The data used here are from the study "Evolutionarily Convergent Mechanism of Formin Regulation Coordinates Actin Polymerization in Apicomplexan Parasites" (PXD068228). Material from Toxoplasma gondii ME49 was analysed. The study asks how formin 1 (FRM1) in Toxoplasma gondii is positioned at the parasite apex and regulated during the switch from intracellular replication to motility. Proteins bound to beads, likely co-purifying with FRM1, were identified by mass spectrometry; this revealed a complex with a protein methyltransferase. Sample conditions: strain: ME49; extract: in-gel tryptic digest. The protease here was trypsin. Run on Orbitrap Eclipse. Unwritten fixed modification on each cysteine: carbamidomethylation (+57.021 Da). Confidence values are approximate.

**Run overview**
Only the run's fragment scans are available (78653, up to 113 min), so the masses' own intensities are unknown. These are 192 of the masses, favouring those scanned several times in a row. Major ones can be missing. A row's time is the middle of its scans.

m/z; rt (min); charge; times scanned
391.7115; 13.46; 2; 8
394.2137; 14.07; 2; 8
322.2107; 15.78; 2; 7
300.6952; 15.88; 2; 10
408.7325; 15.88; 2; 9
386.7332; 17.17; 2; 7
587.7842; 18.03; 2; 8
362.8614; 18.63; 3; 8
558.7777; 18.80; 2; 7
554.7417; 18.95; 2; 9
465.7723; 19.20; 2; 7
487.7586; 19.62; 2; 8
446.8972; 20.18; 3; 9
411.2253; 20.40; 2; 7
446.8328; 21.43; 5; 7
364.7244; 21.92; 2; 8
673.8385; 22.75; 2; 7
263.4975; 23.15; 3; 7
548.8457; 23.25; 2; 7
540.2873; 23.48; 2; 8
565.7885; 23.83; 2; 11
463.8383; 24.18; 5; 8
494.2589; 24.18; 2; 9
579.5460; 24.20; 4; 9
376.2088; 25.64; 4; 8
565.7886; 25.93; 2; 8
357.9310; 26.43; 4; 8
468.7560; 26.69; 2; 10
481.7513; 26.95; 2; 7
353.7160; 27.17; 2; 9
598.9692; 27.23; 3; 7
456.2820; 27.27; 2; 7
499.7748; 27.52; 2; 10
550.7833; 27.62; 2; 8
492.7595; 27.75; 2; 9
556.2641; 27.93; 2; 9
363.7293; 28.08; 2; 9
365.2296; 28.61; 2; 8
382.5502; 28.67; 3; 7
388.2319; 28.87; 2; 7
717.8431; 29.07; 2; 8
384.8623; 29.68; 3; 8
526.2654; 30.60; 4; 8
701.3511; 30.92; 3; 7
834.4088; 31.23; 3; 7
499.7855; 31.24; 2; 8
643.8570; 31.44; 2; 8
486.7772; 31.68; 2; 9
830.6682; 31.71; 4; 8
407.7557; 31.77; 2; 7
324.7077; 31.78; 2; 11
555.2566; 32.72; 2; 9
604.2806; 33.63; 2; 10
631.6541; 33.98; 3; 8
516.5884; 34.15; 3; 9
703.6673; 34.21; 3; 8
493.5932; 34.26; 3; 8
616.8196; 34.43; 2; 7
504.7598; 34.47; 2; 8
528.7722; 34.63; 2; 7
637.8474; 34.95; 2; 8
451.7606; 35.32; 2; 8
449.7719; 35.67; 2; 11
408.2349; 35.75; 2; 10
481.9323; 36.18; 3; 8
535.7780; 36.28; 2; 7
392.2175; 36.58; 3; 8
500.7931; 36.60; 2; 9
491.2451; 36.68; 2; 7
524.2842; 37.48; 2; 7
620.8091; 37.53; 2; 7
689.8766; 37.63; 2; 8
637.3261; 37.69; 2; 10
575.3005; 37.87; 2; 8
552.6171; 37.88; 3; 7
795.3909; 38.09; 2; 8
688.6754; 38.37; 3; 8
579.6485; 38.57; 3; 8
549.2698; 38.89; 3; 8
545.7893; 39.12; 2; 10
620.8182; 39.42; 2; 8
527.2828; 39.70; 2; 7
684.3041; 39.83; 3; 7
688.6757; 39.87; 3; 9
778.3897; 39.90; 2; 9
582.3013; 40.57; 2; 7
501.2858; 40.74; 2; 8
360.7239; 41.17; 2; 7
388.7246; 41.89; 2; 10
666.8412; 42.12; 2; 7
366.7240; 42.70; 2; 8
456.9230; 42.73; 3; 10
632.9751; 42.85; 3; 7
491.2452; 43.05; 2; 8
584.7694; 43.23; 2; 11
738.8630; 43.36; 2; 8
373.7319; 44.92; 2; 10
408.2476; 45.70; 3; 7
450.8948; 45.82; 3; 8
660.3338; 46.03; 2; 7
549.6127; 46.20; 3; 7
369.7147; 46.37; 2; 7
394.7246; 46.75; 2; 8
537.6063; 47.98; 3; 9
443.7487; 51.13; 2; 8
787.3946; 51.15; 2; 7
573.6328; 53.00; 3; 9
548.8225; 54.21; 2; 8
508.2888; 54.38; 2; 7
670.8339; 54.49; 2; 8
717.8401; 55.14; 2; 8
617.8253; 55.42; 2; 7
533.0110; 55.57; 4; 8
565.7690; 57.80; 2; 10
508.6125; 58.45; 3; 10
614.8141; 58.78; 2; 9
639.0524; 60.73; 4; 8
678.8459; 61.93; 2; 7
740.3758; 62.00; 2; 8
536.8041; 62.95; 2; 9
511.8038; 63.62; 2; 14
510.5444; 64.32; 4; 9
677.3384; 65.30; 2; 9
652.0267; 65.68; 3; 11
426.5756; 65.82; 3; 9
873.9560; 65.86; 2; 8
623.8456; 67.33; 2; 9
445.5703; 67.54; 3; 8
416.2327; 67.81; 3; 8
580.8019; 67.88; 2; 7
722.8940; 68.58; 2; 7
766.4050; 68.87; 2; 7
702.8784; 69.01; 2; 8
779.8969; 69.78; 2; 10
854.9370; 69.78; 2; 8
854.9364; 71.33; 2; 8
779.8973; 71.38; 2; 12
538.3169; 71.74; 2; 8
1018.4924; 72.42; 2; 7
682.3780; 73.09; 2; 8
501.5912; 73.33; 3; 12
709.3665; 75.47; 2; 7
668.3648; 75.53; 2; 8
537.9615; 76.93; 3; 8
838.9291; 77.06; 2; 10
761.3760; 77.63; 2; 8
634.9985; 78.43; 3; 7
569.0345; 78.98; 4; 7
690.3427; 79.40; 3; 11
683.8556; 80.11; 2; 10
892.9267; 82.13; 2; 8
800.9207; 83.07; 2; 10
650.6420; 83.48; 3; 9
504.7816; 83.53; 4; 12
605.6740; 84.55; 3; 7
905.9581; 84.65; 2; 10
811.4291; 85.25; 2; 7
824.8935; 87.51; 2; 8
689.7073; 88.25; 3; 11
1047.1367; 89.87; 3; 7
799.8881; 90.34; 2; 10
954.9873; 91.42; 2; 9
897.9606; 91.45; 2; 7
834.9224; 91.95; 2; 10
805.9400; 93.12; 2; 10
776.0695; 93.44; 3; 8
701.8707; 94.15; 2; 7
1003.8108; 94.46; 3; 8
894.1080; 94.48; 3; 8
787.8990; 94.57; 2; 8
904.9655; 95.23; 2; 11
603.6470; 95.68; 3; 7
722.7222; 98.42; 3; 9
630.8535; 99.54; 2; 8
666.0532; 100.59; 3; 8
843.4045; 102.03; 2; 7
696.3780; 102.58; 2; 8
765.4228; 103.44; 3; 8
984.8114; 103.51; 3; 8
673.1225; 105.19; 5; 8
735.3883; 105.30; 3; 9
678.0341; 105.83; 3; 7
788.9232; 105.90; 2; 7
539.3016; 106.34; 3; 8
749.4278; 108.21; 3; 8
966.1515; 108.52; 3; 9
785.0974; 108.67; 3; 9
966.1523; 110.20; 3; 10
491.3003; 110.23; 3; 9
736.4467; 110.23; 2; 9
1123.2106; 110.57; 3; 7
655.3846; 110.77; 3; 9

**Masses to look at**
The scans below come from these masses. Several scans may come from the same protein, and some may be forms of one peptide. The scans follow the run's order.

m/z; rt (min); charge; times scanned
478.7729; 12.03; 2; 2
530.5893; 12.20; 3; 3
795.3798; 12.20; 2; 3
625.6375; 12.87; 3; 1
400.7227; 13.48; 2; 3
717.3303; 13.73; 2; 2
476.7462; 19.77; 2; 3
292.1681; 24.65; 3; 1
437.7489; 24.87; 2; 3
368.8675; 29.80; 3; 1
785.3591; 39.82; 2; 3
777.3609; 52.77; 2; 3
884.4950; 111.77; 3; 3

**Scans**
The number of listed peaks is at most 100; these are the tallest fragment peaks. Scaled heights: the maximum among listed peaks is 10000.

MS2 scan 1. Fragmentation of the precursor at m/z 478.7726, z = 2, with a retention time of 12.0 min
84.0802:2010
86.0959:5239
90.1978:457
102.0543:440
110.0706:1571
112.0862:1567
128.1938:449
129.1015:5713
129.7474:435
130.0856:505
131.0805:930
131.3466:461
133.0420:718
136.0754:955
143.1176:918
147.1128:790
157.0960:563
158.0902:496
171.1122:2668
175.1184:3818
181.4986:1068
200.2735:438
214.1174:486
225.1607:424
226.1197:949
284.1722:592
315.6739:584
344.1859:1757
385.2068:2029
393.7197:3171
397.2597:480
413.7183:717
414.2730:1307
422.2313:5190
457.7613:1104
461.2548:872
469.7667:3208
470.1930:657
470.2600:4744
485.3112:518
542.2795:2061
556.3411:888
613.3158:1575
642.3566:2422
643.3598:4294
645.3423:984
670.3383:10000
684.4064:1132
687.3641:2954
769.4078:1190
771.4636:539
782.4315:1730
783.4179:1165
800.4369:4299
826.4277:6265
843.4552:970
Labelled peaks:
imm L/I	86.0959
imm R-NH3	112.0862
int(GV-CO)	129.1015
a2+	143.1176
int(GV)	157.0960
y1-NH3+	158.0902
b2+	171.1122
y1+	175.1184
int(GVG)	214.1174
y5++	315.6739
y6++	344.1859
y7-NH3++	385.2068
y7++	393.7197
y8-NH3++	413.7183
y8++	422.2313
precursor-H2O++	469.7667
precursor-NH3++	470.2600
y4-NH3+	542.2795
y5-NH3+	613.3158
y6-NH3+	670.3383
y6+	687.3641
y7-NH3+	769.4078
b8+	782.4315
y8-NH3+	826.4277
y8+	843.4552
Best candidate: LGVGANNRR, 0.98
From: non-specific serine/threonine protein kinase (ROP24, S8F7P3)

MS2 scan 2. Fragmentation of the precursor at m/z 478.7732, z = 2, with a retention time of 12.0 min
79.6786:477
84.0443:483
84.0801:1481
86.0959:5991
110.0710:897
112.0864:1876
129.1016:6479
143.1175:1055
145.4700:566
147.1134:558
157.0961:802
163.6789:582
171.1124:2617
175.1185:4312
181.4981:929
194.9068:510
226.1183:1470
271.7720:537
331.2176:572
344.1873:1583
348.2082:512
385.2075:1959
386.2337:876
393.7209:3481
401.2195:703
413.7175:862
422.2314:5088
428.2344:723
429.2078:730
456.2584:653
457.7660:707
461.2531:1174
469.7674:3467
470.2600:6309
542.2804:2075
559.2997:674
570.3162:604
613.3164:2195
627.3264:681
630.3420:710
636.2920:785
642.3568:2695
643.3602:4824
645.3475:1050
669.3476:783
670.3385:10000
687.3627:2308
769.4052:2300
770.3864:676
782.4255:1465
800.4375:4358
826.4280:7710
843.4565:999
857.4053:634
Same precursor as scan 1 and at about the same time. The peaks in common include that scan's b2+, b8+, y1+, y6+, y6++, y7++, y8+ and y8++.
Labelled peaks:
imm L/I	86.0959
imm R-NH3	112.0864
int(GV-CO)	129.1016
a2+	143.1175
int(GV)	157.0961
b2+	171.1124
y1+	175.1185
y2+	331.2176
y6++	344.1873
y7-NH3++	385.2075
y7++	393.7209
y8-NH3++	413.7175
y8++	422.2314
y3-NH3+	428.2344
precursor-H2O++	469.7674
precursor-NH3++	470.2600
y4-NH3+	542.2804
y4+	559.2997
y5-NH3+	613.3164
y5+	630.3420
y6-NH3+	670.3385
y6+	687.3627
y7-NH3+	769.4052
b8+	782.4255
y8-NH3+	826.4280
y8+	843.4565
Best candidate: LGVGANNRR, 0.99
From: non-specific serine/threonine protein kinase (ROP24, S8F7P3)

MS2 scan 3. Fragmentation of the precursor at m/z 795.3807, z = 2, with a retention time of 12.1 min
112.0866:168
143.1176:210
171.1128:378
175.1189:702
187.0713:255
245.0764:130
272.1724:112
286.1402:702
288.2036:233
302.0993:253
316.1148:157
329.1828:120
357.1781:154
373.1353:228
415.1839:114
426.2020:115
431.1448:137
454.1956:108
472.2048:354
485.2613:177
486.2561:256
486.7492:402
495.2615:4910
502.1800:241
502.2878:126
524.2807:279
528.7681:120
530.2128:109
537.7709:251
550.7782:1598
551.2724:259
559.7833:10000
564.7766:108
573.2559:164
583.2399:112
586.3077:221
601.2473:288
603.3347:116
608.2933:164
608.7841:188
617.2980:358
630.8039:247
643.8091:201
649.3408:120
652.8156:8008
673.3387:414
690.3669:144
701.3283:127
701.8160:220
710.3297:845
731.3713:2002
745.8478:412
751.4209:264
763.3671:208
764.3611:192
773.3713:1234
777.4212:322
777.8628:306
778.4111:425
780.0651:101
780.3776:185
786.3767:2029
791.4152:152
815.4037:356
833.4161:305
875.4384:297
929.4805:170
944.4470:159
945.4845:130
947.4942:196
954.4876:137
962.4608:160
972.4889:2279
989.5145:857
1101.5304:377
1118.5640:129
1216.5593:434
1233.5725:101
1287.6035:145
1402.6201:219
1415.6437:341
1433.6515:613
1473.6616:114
Labelled peaks:
imm R-NH3	112.0866
a2+	143.1176
b2+	171.1128
y1+	175.1189
int(AD)	187.0713
int(DE)	245.0764
b3+	286.1402
int(DAD)	302.0993
int(ADE)	316.1148
a4+	329.1828
b4+	357.1781
int(ADAD)	373.1353
int(DADE)	431.1448
b5-H2O+	454.1956
b5+	472.2048
y4-NH3+	485.2613
y9-H2O++	486.2561
y9-NH3++	486.7492
y9++	495.2615
y4+	502.2878
y10-H2O++	550.7782
y10-NH3++	551.2724
y10++	559.7833
a6+	573.2559
b6-H2O+	583.2399
y5-NH3+	586.3077
b6+	601.2473
y5+	603.3347
y11-H2O++	608.2933
y11-NH3++	608.7841
y11++	617.2980
y12-H2O++	643.8091
y12++	652.8156
y6-NH3+	673.3387
y6+	690.3669
y13-H2O++	701.3283
y13-NH3++	701.8160
y13++	710.3297
y14++	745.8478
precursor-H2O++	786.3767
y7+	791.4152
y8-NH3+	875.4384
y9-NH3+	972.4889
y9+	989.5145
y10-NH3+	1101.5304
y10+	1118.5640
y11-NH3+	1216.5593
y12-NH3+	1287.6035
y13-NH3+	1402.6201
b14+	1415.6437
y14-NH3+	1473.6616
Best candidate: VADADEPTTSTGNRR, 0.99
From: non-specific serine/threonine protein kinase (ROP24, S8F7P3)

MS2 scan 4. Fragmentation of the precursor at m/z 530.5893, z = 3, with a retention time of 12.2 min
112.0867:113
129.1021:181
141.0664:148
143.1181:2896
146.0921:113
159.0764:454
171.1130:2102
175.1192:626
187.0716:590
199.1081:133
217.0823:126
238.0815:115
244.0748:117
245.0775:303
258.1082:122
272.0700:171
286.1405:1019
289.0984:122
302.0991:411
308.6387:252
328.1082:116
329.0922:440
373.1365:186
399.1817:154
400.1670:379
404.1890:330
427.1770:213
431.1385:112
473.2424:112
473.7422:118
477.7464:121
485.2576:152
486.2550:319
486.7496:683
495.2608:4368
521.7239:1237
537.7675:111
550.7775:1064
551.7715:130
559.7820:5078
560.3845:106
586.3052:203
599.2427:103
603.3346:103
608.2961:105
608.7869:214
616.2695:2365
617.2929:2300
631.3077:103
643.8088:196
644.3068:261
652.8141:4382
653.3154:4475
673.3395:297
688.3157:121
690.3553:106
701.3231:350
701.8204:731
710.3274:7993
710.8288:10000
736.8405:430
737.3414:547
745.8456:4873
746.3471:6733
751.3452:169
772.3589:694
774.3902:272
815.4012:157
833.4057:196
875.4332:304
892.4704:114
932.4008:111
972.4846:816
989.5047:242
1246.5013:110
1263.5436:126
The same neutral mass as scan 3, in a different charge state and at about the same time. The peaks in common include scan 3's y5+, y9+, y9++, y10++, y11++, y12++, y13++ and y14++.
Labelled peaks:
imm R-NH3	112.0867
int(TG-H2O)	141.0664
a2+	143.1181
int(TG)	159.0764
b2+	171.1130
y1+	175.1192
int(AD)	187.0716
int(PT)	199.1081
int(DE-CO)	217.0823
int(DE)	245.0775
int(ADA)	258.1082
b3+	286.1405
int(DAD)	302.0991
int(ADAD)	373.1365
int(DADE)	431.1385
y4-NH3+	485.2576
y9-H2O++	486.2550
y9-NH3++	486.7496
y9++	495.2608
y10-H2O++	550.7775
y10++	559.7820
y5-NH3+	586.3052
y5+	603.3346
y11-H2O++	608.2961
y11-NH3++	608.7869
y11++	617.2929
y12-H2O++	643.8088
y12-NH3++	644.3068
y12++	652.8141
y12++ isotope	653.3154
y6-NH3+	673.3395
y13-H2O++	701.3231
y13-NH3++	701.8204
y13++	710.3274
y13++ isotope	710.8288
y14-H2O++	736.8405
y14-H2O++ isotope	737.3414
y14++	745.8456
y14++ isotope	746.3471
y7-NH3+	774.3902
y8-NH3+	875.4332
y9-NH3+	972.4846
y9+	989.5047
Best candidate: VADADEPTTSTGNRR, 0.99
From: non-specific serine/threonine protein kinase (ROP24, S8F7P3)

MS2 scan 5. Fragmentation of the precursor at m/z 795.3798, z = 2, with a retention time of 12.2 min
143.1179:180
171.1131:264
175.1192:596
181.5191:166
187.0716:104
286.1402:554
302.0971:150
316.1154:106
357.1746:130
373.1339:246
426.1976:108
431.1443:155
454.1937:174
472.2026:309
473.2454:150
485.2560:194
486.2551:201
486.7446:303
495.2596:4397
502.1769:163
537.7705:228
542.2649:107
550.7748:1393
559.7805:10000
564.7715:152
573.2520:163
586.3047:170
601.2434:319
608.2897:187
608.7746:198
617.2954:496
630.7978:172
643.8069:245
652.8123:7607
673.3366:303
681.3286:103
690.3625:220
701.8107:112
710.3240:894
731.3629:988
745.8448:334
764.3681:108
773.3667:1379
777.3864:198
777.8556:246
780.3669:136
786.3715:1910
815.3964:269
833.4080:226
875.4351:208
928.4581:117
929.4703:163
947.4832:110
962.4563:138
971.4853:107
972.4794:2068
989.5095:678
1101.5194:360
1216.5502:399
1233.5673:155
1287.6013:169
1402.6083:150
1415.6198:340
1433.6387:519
Same neutral mass as scan 4, at another charge and at about the same time. Recurring here: that scan's y1+, y9+, y9++, y10++, y11++, y12++, y13++ and y14++.
Labelled peaks:
a2+	143.1179
b2+	171.1131
y1+	175.1192
int(AD)	187.0716
b3+	286.1402
int(DAD)	302.0971
int(ADE)	316.1154
b4+	357.1746
int(ADAD)	373.1339
b5-H2O+	454.1937
b5+	472.2026
y4-NH3+	485.2560
y9-H2O++	486.2551
y9-NH3++	486.7446
y9++	495.2596
y10-H2O++	550.7748
y10++	559.7805
a6+	573.2520
y5-NH3+	586.3047
b6+	601.2434
y11-H2O++	608.2897
y11-NH3++	608.7746
y11++	617.2954
y12-H2O++	643.8069
y12++	652.8123
y6-NH3+	673.3366
y6+	690.3625
y13-NH3++	701.8107
y13++	710.3240
y14++	745.8448
precursor-H2O++	786.3715
y8-NH3+	875.4351
y9-H2O+	971.4853
y9-NH3+	972.4794
y9+	989.5095
y10-NH3+	1101.5194
y11-NH3+	1216.5502
y11+	1233.5673
y12-NH3+	1287.6013
y13-NH3+	1402.6083
b14+	1415.6198
Best candidate: VADADEPTTSTGNRR, 0.99
From: non-specific serine/threonine protein kinase (ROP24, S8F7P3)

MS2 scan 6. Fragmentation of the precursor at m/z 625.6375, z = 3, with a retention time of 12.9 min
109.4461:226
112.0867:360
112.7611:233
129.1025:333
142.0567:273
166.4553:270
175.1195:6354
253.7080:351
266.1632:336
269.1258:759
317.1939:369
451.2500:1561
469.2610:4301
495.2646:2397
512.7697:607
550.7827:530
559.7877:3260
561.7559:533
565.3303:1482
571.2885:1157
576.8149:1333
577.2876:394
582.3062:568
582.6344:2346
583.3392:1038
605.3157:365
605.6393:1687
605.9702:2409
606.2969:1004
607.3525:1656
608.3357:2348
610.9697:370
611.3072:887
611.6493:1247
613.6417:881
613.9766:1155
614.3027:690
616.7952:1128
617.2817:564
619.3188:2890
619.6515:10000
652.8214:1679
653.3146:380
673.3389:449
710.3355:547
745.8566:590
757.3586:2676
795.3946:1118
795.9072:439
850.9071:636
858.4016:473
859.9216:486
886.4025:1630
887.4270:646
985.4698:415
Relative to scan 3, this peptide measures about 285.14 Da heavier. Recurring here: that scan's y1+, y9++, y10++, y12++, y13++ and y14++. Moved by the same mass: scan 3's b3+ to 571.2885 (b5+ here), b5+ to 757.3586 (b7+ here), b6+ to 886.4025 (b8+ here).
Labelled peaks:
imm R-NH3	112.0867
y1+	175.1195
b2-NH3+	269.1258
y9++	495.2646
y10-H2O++	550.7827
y10++	559.7877
b5+	571.2885
y12++	652.8214
y6-NH3+	673.3389
y13++	710.3355
y14++	745.8566
b7+	757.3586
y15++	795.3946
b16++	850.9071
a8+	858.4016
b8+	886.4025
Best candidate: ERVADADEPTTSTGNRR, 0.90
From: non-specific serine/threonine protein kinase (ROP24, S8F7P3)

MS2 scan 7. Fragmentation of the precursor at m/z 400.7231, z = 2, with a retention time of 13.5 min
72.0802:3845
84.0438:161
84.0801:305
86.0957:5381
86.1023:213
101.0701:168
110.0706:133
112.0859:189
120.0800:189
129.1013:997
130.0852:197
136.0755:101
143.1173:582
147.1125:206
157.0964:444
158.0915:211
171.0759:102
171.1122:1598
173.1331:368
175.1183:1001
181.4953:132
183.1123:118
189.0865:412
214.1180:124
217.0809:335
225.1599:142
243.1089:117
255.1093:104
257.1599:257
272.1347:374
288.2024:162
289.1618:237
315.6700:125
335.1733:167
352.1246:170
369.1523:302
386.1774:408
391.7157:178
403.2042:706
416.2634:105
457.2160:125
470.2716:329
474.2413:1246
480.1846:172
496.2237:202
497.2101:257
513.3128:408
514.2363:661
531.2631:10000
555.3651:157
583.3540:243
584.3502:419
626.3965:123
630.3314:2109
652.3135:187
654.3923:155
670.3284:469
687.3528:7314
Compared with scan 1, the neutral mass is about 156.10 Da lighter. Shared peaks include that scan's b2+ and y1+. Shifted by that mass, divided by the ion's charge: scan 1's y6+ to 531.2631 (y5+ here), y7++ to 315.6700 (y6++ here), y8+ to 687.3528 (y7+ here).
Labelled peaks:
imm V	72.0802
imm L/I	86.0957
imm R-NH3	112.0859
int(GV-CO)	129.1013
a2+	143.1173
int(GV)	157.0964
y1-NH3+	158.0915
b2+	171.1122
y1+	175.1183
int(GVG)	214.1180
int(GAN)	243.1089
y2-NH3+	272.1347
y2+	289.1618
y6++	315.6700
y3-NH3+	386.1774
precursor-H2O++	391.7157
y3+	403.2042
y4-NH3+	457.2160
y4+	474.2413
y5-NH3+	514.2363
y5+	531.2631
y6+	630.3314
y7-NH3+	670.3284
y7+	687.3528
Best candidate: LGVGANNR, 0.99
From: non-specific serine/threonine protein kinase (ROP24, S8F7P3)

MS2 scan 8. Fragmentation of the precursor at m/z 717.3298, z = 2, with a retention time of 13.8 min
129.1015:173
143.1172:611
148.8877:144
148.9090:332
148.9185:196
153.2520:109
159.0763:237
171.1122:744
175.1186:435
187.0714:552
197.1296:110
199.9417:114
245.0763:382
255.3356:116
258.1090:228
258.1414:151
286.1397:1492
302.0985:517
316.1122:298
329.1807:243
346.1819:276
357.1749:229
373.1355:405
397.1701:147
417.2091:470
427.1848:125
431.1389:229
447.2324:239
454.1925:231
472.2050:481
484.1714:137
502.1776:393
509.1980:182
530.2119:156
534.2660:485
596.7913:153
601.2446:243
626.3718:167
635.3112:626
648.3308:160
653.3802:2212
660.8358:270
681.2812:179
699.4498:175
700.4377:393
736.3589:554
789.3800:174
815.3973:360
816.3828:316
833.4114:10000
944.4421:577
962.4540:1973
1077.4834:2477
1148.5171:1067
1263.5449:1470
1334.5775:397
Against scan 5, the neutral mass is about 156.10 Da lighter. Shared peaks include scan 5's b2+, b3+, b4+, b5+, b6+ and y1+. Shifted by that mass, divided by the ion's charge: scan 5's y6+ to 534.2660 (y5+ here), y9+ to 833.4114 (y8+ here), y9++ to 417.2091 (y8++ here), y11+ to 1077.4834 (y10+ here).
Labelled peaks:
a2+	143.1172
int(TG)	159.0763
b2+	171.1122
y1+	175.1186
int(AD)	187.0714
int(DE)	245.0763
int(ADA)	258.1090
a3+	258.1414
b3+	286.1397
int(DAD)	302.0985
int(ADE)	316.1122
a4+	329.1807
y3+	346.1819
b4+	357.1749
int(ADAD)	373.1355
y8++	417.2091
int(DADE)	431.1389
y4+	447.2324
b5-H2O+	454.1925
b5+	472.2050
y5+	534.2660
b6+	601.2446
y6+	635.3112
y7+	736.3589
y8-H2O+	815.3973
y8-NH3+	816.3828
y8+	833.4114
y9-H2O+	944.4421
y9+	962.4540
y10+	1077.4834
y11+	1148.5171
y12+	1263.5449
y13+	1334.5775
Best candidate: VADADEPTTSTGNR, 0.99
From: non-specific serine/threonine protein kinase (ROP24, S8F7P3)

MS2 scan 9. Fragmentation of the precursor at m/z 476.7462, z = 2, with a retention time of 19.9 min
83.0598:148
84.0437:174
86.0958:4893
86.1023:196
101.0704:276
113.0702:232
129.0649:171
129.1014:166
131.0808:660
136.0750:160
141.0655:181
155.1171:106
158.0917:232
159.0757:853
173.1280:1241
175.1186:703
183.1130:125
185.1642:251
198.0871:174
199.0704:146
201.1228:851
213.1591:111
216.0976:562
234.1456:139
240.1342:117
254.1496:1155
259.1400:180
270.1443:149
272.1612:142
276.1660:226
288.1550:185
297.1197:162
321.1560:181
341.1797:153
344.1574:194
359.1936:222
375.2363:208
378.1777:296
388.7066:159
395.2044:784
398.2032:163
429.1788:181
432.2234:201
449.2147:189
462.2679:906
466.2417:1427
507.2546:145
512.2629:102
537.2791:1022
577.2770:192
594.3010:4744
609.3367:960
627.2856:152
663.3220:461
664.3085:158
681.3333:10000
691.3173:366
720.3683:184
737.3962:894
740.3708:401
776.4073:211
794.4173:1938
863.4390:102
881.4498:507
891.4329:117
Labelled peaks:
imm L/I	86.0958
int(GA-CO)	101.0704
int(GA)	129.0649
a2+	131.0808
imm Y	136.0750
b2-H2O+	141.0655
y1-NH3+	158.0917
b2+	159.0757
int(SL-CO)	173.1280
y1+	175.1186
int(SL-H2O)	183.1130
int(SGA-H2O)	198.0871
int(SL)	201.1228
int(SGA)	216.0976
b3-H2O+	254.1496
int(SLS-H2O)	270.1443
b3+	272.1612
int(SLS)	288.1550
y2-NH3+	321.1560
b4-H2O+	341.1797
b4+	359.1936
y3-NH3+	378.1777
y8-H2O++	388.7066
y3+	395.2044
b5-H2O+	398.2032
y9-H2O++	432.2234
y4-NH3+	449.2147
y4+	466.2417
y5+	537.2791
y6-NH3+	577.2770
y6+	594.3010
y7-H2O+	663.3220
y7-NH3+	664.3085
y7+	681.3333
y8-H2O+	776.4073
y8+	794.4173
y9-H2O+	863.4390
y9+	881.4498
Best candidate: ASLSGAAGYR, 0.99
From: non-specific serine/threonine protein kinase (ROP24, S8F7P3)

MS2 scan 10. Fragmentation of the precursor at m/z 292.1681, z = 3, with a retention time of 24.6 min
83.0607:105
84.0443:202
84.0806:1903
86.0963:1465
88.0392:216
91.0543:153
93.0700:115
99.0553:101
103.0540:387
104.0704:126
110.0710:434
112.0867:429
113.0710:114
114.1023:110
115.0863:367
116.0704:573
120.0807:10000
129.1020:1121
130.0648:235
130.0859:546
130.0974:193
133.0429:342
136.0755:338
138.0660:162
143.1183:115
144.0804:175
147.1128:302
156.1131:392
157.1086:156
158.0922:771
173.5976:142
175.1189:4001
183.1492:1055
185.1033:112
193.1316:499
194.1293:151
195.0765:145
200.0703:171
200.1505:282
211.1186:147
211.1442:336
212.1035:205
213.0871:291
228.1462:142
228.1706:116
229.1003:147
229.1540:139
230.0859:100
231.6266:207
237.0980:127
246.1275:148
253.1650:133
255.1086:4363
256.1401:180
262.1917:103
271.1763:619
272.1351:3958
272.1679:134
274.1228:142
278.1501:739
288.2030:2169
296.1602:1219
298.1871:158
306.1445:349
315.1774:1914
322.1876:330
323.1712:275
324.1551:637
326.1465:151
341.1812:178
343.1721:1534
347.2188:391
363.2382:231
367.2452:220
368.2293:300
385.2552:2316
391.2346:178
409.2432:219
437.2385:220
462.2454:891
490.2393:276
Labelled peaks:
imm L/I	86.0963
a1+	88.0392
imm R-NH3	112.0867
imm F	120.0807
y1-H2O+	157.1086
y1-NH3+	158.0922
y1+	175.1189
int(PL-CO)	183.1492
y3++	193.1316
int(RA-CO)	200.1505
int(PL)	211.1442
int(RA)	228.1462
b2-NH3+	255.1086
y2-NH3+	271.1763
b2+	272.1351
y2+	288.2030
a3+	315.1774
b3-NH3+	326.1465
b3+	343.1721
y3-H2O+	367.2452
y3-NH3+	368.2293
y3+	385.2552
a4+	462.2454
b4+	490.2393
Best candidate: DRAFPLR, 0.98
From: non-specific serine/threonine protein kinase (ROP24, S8F7P3)

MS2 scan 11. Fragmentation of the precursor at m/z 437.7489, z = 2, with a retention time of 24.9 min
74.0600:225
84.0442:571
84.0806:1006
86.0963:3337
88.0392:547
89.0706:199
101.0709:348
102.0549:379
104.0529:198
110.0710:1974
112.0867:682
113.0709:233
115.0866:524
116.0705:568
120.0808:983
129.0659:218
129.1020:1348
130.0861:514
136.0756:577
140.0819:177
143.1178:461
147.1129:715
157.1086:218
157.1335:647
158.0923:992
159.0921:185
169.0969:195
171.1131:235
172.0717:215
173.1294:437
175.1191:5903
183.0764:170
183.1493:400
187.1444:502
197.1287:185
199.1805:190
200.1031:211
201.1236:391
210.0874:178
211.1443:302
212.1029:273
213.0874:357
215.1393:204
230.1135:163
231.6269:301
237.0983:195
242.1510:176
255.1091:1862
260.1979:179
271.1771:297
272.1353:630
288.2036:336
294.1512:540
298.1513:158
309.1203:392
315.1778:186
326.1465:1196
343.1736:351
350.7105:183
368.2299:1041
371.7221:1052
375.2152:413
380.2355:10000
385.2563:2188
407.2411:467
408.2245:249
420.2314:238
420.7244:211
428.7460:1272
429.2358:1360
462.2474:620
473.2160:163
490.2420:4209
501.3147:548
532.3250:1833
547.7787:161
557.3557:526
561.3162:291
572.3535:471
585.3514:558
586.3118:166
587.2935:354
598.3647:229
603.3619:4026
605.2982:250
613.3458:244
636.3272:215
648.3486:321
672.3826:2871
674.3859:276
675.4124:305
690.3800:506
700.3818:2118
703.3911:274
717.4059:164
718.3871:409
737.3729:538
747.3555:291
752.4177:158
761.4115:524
Same neutral mass as scan 10, in a different charge state and at about the same time. Shared peaks include scan 10's b2+, b3+, b4+, y1+, y2+ and y3+.
Labelled peaks:
imm L/I	86.0963
a1+	88.0392
imm R-NH3	112.0867
imm F	120.0808
y1-H2O+	157.1086
y1-NH3+	158.0923
y1+	175.1191
int(PL-CO)	183.1493
int(PL)	211.1443
b2-NH3+	255.1091
y2-NH3+	271.1771
b2+	272.1353
y2+	288.2036
b5++	294.1512
a3+	315.1778
b3-NH3+	326.1465
b3+	343.1736
y3-NH3+	368.2299
y6-NH3++	371.7221
int(RAF)	375.2152
y6++	380.2355
y3+	385.2563
precursor-H2O++	428.7460
precursor-NH3++	429.2358
a4+	462.2474
b4-NH3+	473.2160
b4+	490.2420
y4+	532.3250
b5+	587.2935
y5+	603.3619
a6+	672.3826
b6+	700.3818
Best candidate: DRAFPLR, 0.99
From: non-specific serine/threonine protein kinase (ROP24, S8F7P3)

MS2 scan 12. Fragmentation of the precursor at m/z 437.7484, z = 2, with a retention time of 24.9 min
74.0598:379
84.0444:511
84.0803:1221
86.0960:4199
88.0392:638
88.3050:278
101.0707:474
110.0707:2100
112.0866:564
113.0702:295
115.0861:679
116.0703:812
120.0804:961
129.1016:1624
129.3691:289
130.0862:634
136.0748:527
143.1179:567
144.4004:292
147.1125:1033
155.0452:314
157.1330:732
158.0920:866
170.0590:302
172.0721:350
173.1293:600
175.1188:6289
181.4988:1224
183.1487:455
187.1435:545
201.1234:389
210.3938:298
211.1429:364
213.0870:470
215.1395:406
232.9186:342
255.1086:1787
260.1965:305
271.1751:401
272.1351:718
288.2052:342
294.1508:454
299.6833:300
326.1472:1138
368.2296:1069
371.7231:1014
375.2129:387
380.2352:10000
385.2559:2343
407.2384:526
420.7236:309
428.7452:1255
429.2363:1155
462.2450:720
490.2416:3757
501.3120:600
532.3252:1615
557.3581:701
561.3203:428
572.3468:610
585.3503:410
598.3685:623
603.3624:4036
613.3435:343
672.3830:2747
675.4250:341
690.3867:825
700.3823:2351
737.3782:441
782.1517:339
Same neutral mass as scan 10, in a different charge state and at about the same time. Shared peaks include scan 10's b2+, b4+, y1+, y2+ and y3+.
Labelled peaks:
imm L/I	86.0960
a1+	88.0392
imm R-NH3	112.0866
imm F	120.0804
y1-NH3+	158.0920
y1+	175.1188
int(PL-CO)	183.1487
int(PL)	211.1429
b2-NH3+	255.1086
y2-NH3+	271.1751
b2+	272.1351
y2+	288.2052
b5++	294.1508
b3-NH3+	326.1472
y3-NH3+	368.2296
y6-NH3++	371.7231
int(RAF)	375.2129
y6++	380.2352
y3+	385.2559
precursor-H2O++	428.7452
precursor-NH3++	429.2363
a4+	462.2450
b4+	490.2416
y4+	532.3252
y5+	603.3624
a6+	672.3830
b6+	700.3823
Best candidate: DRAFPLR, 0.99
From: non-specific serine/threonine protein kinase (ROP24, S8F7P3)

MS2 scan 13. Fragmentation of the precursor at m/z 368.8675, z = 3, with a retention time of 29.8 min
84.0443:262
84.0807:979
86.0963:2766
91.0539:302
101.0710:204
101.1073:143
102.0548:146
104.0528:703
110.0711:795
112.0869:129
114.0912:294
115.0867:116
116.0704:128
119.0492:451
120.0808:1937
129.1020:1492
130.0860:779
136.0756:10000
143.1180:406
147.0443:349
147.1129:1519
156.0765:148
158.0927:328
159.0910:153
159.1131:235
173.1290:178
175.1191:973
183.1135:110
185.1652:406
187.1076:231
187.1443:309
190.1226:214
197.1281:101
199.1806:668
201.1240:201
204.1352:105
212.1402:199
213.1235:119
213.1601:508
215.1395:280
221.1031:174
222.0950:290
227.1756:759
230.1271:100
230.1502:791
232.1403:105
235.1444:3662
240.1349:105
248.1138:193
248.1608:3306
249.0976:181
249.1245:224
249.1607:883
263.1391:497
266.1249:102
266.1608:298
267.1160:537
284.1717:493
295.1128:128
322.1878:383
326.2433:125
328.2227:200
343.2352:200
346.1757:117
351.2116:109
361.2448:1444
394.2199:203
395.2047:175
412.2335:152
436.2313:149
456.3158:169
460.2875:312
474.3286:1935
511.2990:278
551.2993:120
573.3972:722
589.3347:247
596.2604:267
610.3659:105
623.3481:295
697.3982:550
Labelled peaks:
imm Q-NH3	84.0443
imm K-NH3	84.0807
imm L/I	86.0963
imm Q	101.0710
imm K	101.1073
imm M	104.0528
imm H	110.0711
y1-H2O+	129.1020
y1-NH3+	130.0860
imm Y	136.0756
y1+	147.1129
y2-H2O+	266.1608
a2+	267.1160
y2+	284.1717
b2+	295.1128
y3-H2O+	394.2199
y3-NH3+	395.2047
y3+	412.2335
y4+	511.2990
y5+	610.3659
y6+	697.3982
Best candidate: MYISVVQHK, 0.99
From: non-specific serine/threonine protein kinase (ROP24, S8F7P3)

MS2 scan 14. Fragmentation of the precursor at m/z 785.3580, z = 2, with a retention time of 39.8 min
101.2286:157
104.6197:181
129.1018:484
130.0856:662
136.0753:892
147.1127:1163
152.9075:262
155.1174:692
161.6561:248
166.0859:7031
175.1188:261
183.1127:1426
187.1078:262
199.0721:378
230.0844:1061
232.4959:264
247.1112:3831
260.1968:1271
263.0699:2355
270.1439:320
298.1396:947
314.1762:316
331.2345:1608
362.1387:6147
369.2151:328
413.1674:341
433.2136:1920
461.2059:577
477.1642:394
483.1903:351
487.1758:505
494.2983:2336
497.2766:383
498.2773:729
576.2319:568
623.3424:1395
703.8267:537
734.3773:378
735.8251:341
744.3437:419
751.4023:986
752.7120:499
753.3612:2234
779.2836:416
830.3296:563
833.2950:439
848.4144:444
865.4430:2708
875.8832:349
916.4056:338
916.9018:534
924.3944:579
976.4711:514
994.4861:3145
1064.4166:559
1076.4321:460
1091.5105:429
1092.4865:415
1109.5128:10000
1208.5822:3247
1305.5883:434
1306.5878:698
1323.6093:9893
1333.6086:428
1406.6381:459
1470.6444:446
Labelled peaks:
y1-H2O+	129.1018
y1-NH3+	130.0856
imm Y	136.0753
y1+	147.1127
b2-CH4SO+	183.1127
b2+	247.1112
y2+	260.1968
int(M[Oxidation]D)	263.0699
b3-CH4SO+	298.1396
y3+	331.2345
b3+	362.1387
a4+	433.2136
b4+	461.2059
int(M[Oxidation]DVD)	477.1642
int(DENQ)	487.1758
y4+	494.2983
b5+	576.2319
y5+	623.3424
y12-CH4SO++	703.8267
y6-NH3+	734.3773
y12++	735.8251
y6+	751.4023
precursor-CH4SO++	753.3612
y7-NH3+	848.4144
y7+	865.4430
y8-H2O+	976.4711
y8+	994.4861
b9+	1076.4321
y9-H2O+	1091.5105
y9-NH3+	1092.4865
y9+	1109.5128
y10+	1208.5822
y11-H2O+	1305.5883
y11-NH3+	1306.5878
y11+	1323.6093
y12-CH4SO+	1406.6381
y12+	1470.6444
Best candidate: VM[Oxidation]DVDENQEYALK, 0.99
From: non-specific serine/threonine protein kinase (ROP24, S8F7P3)

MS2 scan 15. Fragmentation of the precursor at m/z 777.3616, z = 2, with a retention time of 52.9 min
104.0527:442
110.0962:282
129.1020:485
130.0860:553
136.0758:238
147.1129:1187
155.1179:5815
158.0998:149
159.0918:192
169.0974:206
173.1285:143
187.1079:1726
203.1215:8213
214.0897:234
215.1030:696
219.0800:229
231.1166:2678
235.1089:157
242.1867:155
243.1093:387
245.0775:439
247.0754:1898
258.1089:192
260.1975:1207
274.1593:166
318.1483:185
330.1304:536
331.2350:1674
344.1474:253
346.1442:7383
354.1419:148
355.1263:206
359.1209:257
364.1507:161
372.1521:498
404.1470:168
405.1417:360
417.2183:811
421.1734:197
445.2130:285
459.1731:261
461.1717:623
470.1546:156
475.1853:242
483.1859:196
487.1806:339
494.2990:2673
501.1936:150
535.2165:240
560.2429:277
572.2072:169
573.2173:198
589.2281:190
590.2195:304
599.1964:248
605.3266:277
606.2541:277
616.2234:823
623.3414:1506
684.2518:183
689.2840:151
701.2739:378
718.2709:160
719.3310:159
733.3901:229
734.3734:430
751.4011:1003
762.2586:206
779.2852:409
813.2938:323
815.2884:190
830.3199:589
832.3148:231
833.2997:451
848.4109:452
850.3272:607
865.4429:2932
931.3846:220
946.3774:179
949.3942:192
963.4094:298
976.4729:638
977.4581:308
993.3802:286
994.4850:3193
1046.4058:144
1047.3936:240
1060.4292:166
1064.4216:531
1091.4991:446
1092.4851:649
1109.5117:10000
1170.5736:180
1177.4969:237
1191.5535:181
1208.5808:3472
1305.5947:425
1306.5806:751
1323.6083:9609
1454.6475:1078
Compared with scan 14, the neutral mass is about 15.99 Da lighter. Recurring here: scan 14's y4+, y5+, y6+, y7+, y8+, y9+, y10+ and y11+. Shifted by that mass: scan 14's b2+ to 231.1166, b3+ to 346.1442, b4+ to 445.2130, b5+ to 560.2429, b9+ to 1060.4292.
Labelled peaks:
imm M	104.0527
y1-H2O+	129.1020
y1-NH3+	130.0860
imm Y	136.0758
y1+	147.1129
int(DV-CO)	187.1079
a2+	203.1215
int(DV)	215.1030
int(MD-CO)	219.0800
b2+	231.1166
int(YA)	235.1089
y2-H2O+	242.1867
int(NQ)	243.1093
int(DE)	245.0775
int(MD)	247.0754
int(QE)	258.1089
y2+	260.1975
a3+	318.1483
int(DVD)	330.1304
y3+	331.2350
int(VDE)	344.1474
b3+	346.1442
int(ENQ-H2O)	354.1419
int(DEN)	359.1209
int(EYA)	364.1507
int(ENQ)	372.1521
a4+	417.2183
int(QEY)	421.1734
b4+	445.2130
int(DVDE)	459.1731
int(MDVD)	461.1717
int(DENQ)	487.1806
y4+	494.2990
int(ENQE)	501.1936
int(NQEY)	535.2165
b5+	560.2429
y5-H2O+	605.3266
y5+	623.3414
b6+	689.2840
y6-H2O+	733.3901
y6-NH3+	734.3734
y6+	751.4011
y7-NH3+	848.4109
y7+	865.4429
b8+	931.3846
y8-H2O+	976.4729
y8-NH3+	977.4581
y8+	994.4850
b9+	1060.4292
y9-H2O+	1091.4991
y9-NH3+	1092.4851
y9+	1109.5117
y10-NH3+	1191.5535
y10+	1208.5808
y11-H2O+	1305.5947
y11-NH3+	1306.5806
y11+	1323.6083
y12+	1454.6475
Best candidate: VMDVDENQEYALK, 0.99
From: non-specific serine/threonine protein kinase (ROP24, S8F7P3)

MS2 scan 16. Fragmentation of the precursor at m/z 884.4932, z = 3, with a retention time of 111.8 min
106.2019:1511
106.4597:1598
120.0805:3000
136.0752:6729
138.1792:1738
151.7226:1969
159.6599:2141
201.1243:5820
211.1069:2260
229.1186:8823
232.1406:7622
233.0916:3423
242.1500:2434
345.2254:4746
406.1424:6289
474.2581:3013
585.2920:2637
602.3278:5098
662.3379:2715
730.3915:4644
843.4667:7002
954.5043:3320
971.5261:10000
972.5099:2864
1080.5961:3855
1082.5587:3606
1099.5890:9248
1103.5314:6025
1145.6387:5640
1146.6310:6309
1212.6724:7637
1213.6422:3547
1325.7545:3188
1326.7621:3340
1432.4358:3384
Labelled peaks:
a2+	201.1243
b2-H2O+	211.1069
b2+	229.1186
y2+	232.1406
int(LQ)	242.1500
y3+	345.2254
int(PSTEVA)	585.2920
y5+	602.3278
y6+	730.3915
y7+	843.4667
y8-NH3+	954.5043
y8+	971.5261
y9-NH3+	1082.5587
y9+	1099.5890
y21-H2O++	1146.6310
y10+	1212.6724
y11+	1325.7545
y11+ isotope	1326.7621
Best candidate: EVLPSTEVASIVTLLQQLQQEIGR, 0.90
From: non-specific serine/threonine protein kinase (ROP24, S8F7P3)

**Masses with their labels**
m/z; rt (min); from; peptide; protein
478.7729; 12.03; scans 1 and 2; LGVGANNRR; ROP24
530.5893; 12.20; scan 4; VADADEPTTSTGNRR; ROP24
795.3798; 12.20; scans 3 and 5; VADADEPTTSTGNRR; ROP24
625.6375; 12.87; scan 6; ERVADADEPTTSTGNRR; ROP24
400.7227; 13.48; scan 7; LGVGANNR; ROP24
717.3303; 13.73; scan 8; VADADEPTTSTGNR; ROP24
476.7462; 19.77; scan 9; ASLSGAAGYR; ROP24
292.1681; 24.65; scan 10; DRAFPLR; ROP24
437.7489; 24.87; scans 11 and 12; DRAFPLR; ROP24
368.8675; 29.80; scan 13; MYISVVQHK; ROP24
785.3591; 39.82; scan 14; VM[Oxidation]DVDENQEYALK; ROP24
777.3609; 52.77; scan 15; VMDVDENQEYALK; ROP24
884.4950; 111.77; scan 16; EVLPSTEVASIVTLLQQLQQEIGR; ROP24

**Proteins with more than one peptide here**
- Scans 1, 2, 3, 4, 5, 6, 7, 8, 9, 10, 11, 12, 13, 14, 15 and 16: 10 peptides of non-specific serine/threonine protein kinase (ROP24, S8F7P3). These scans cover residues 48-56, 94-117, 127-135, 142-165, 222-234 and 240-249 of its 535 residues.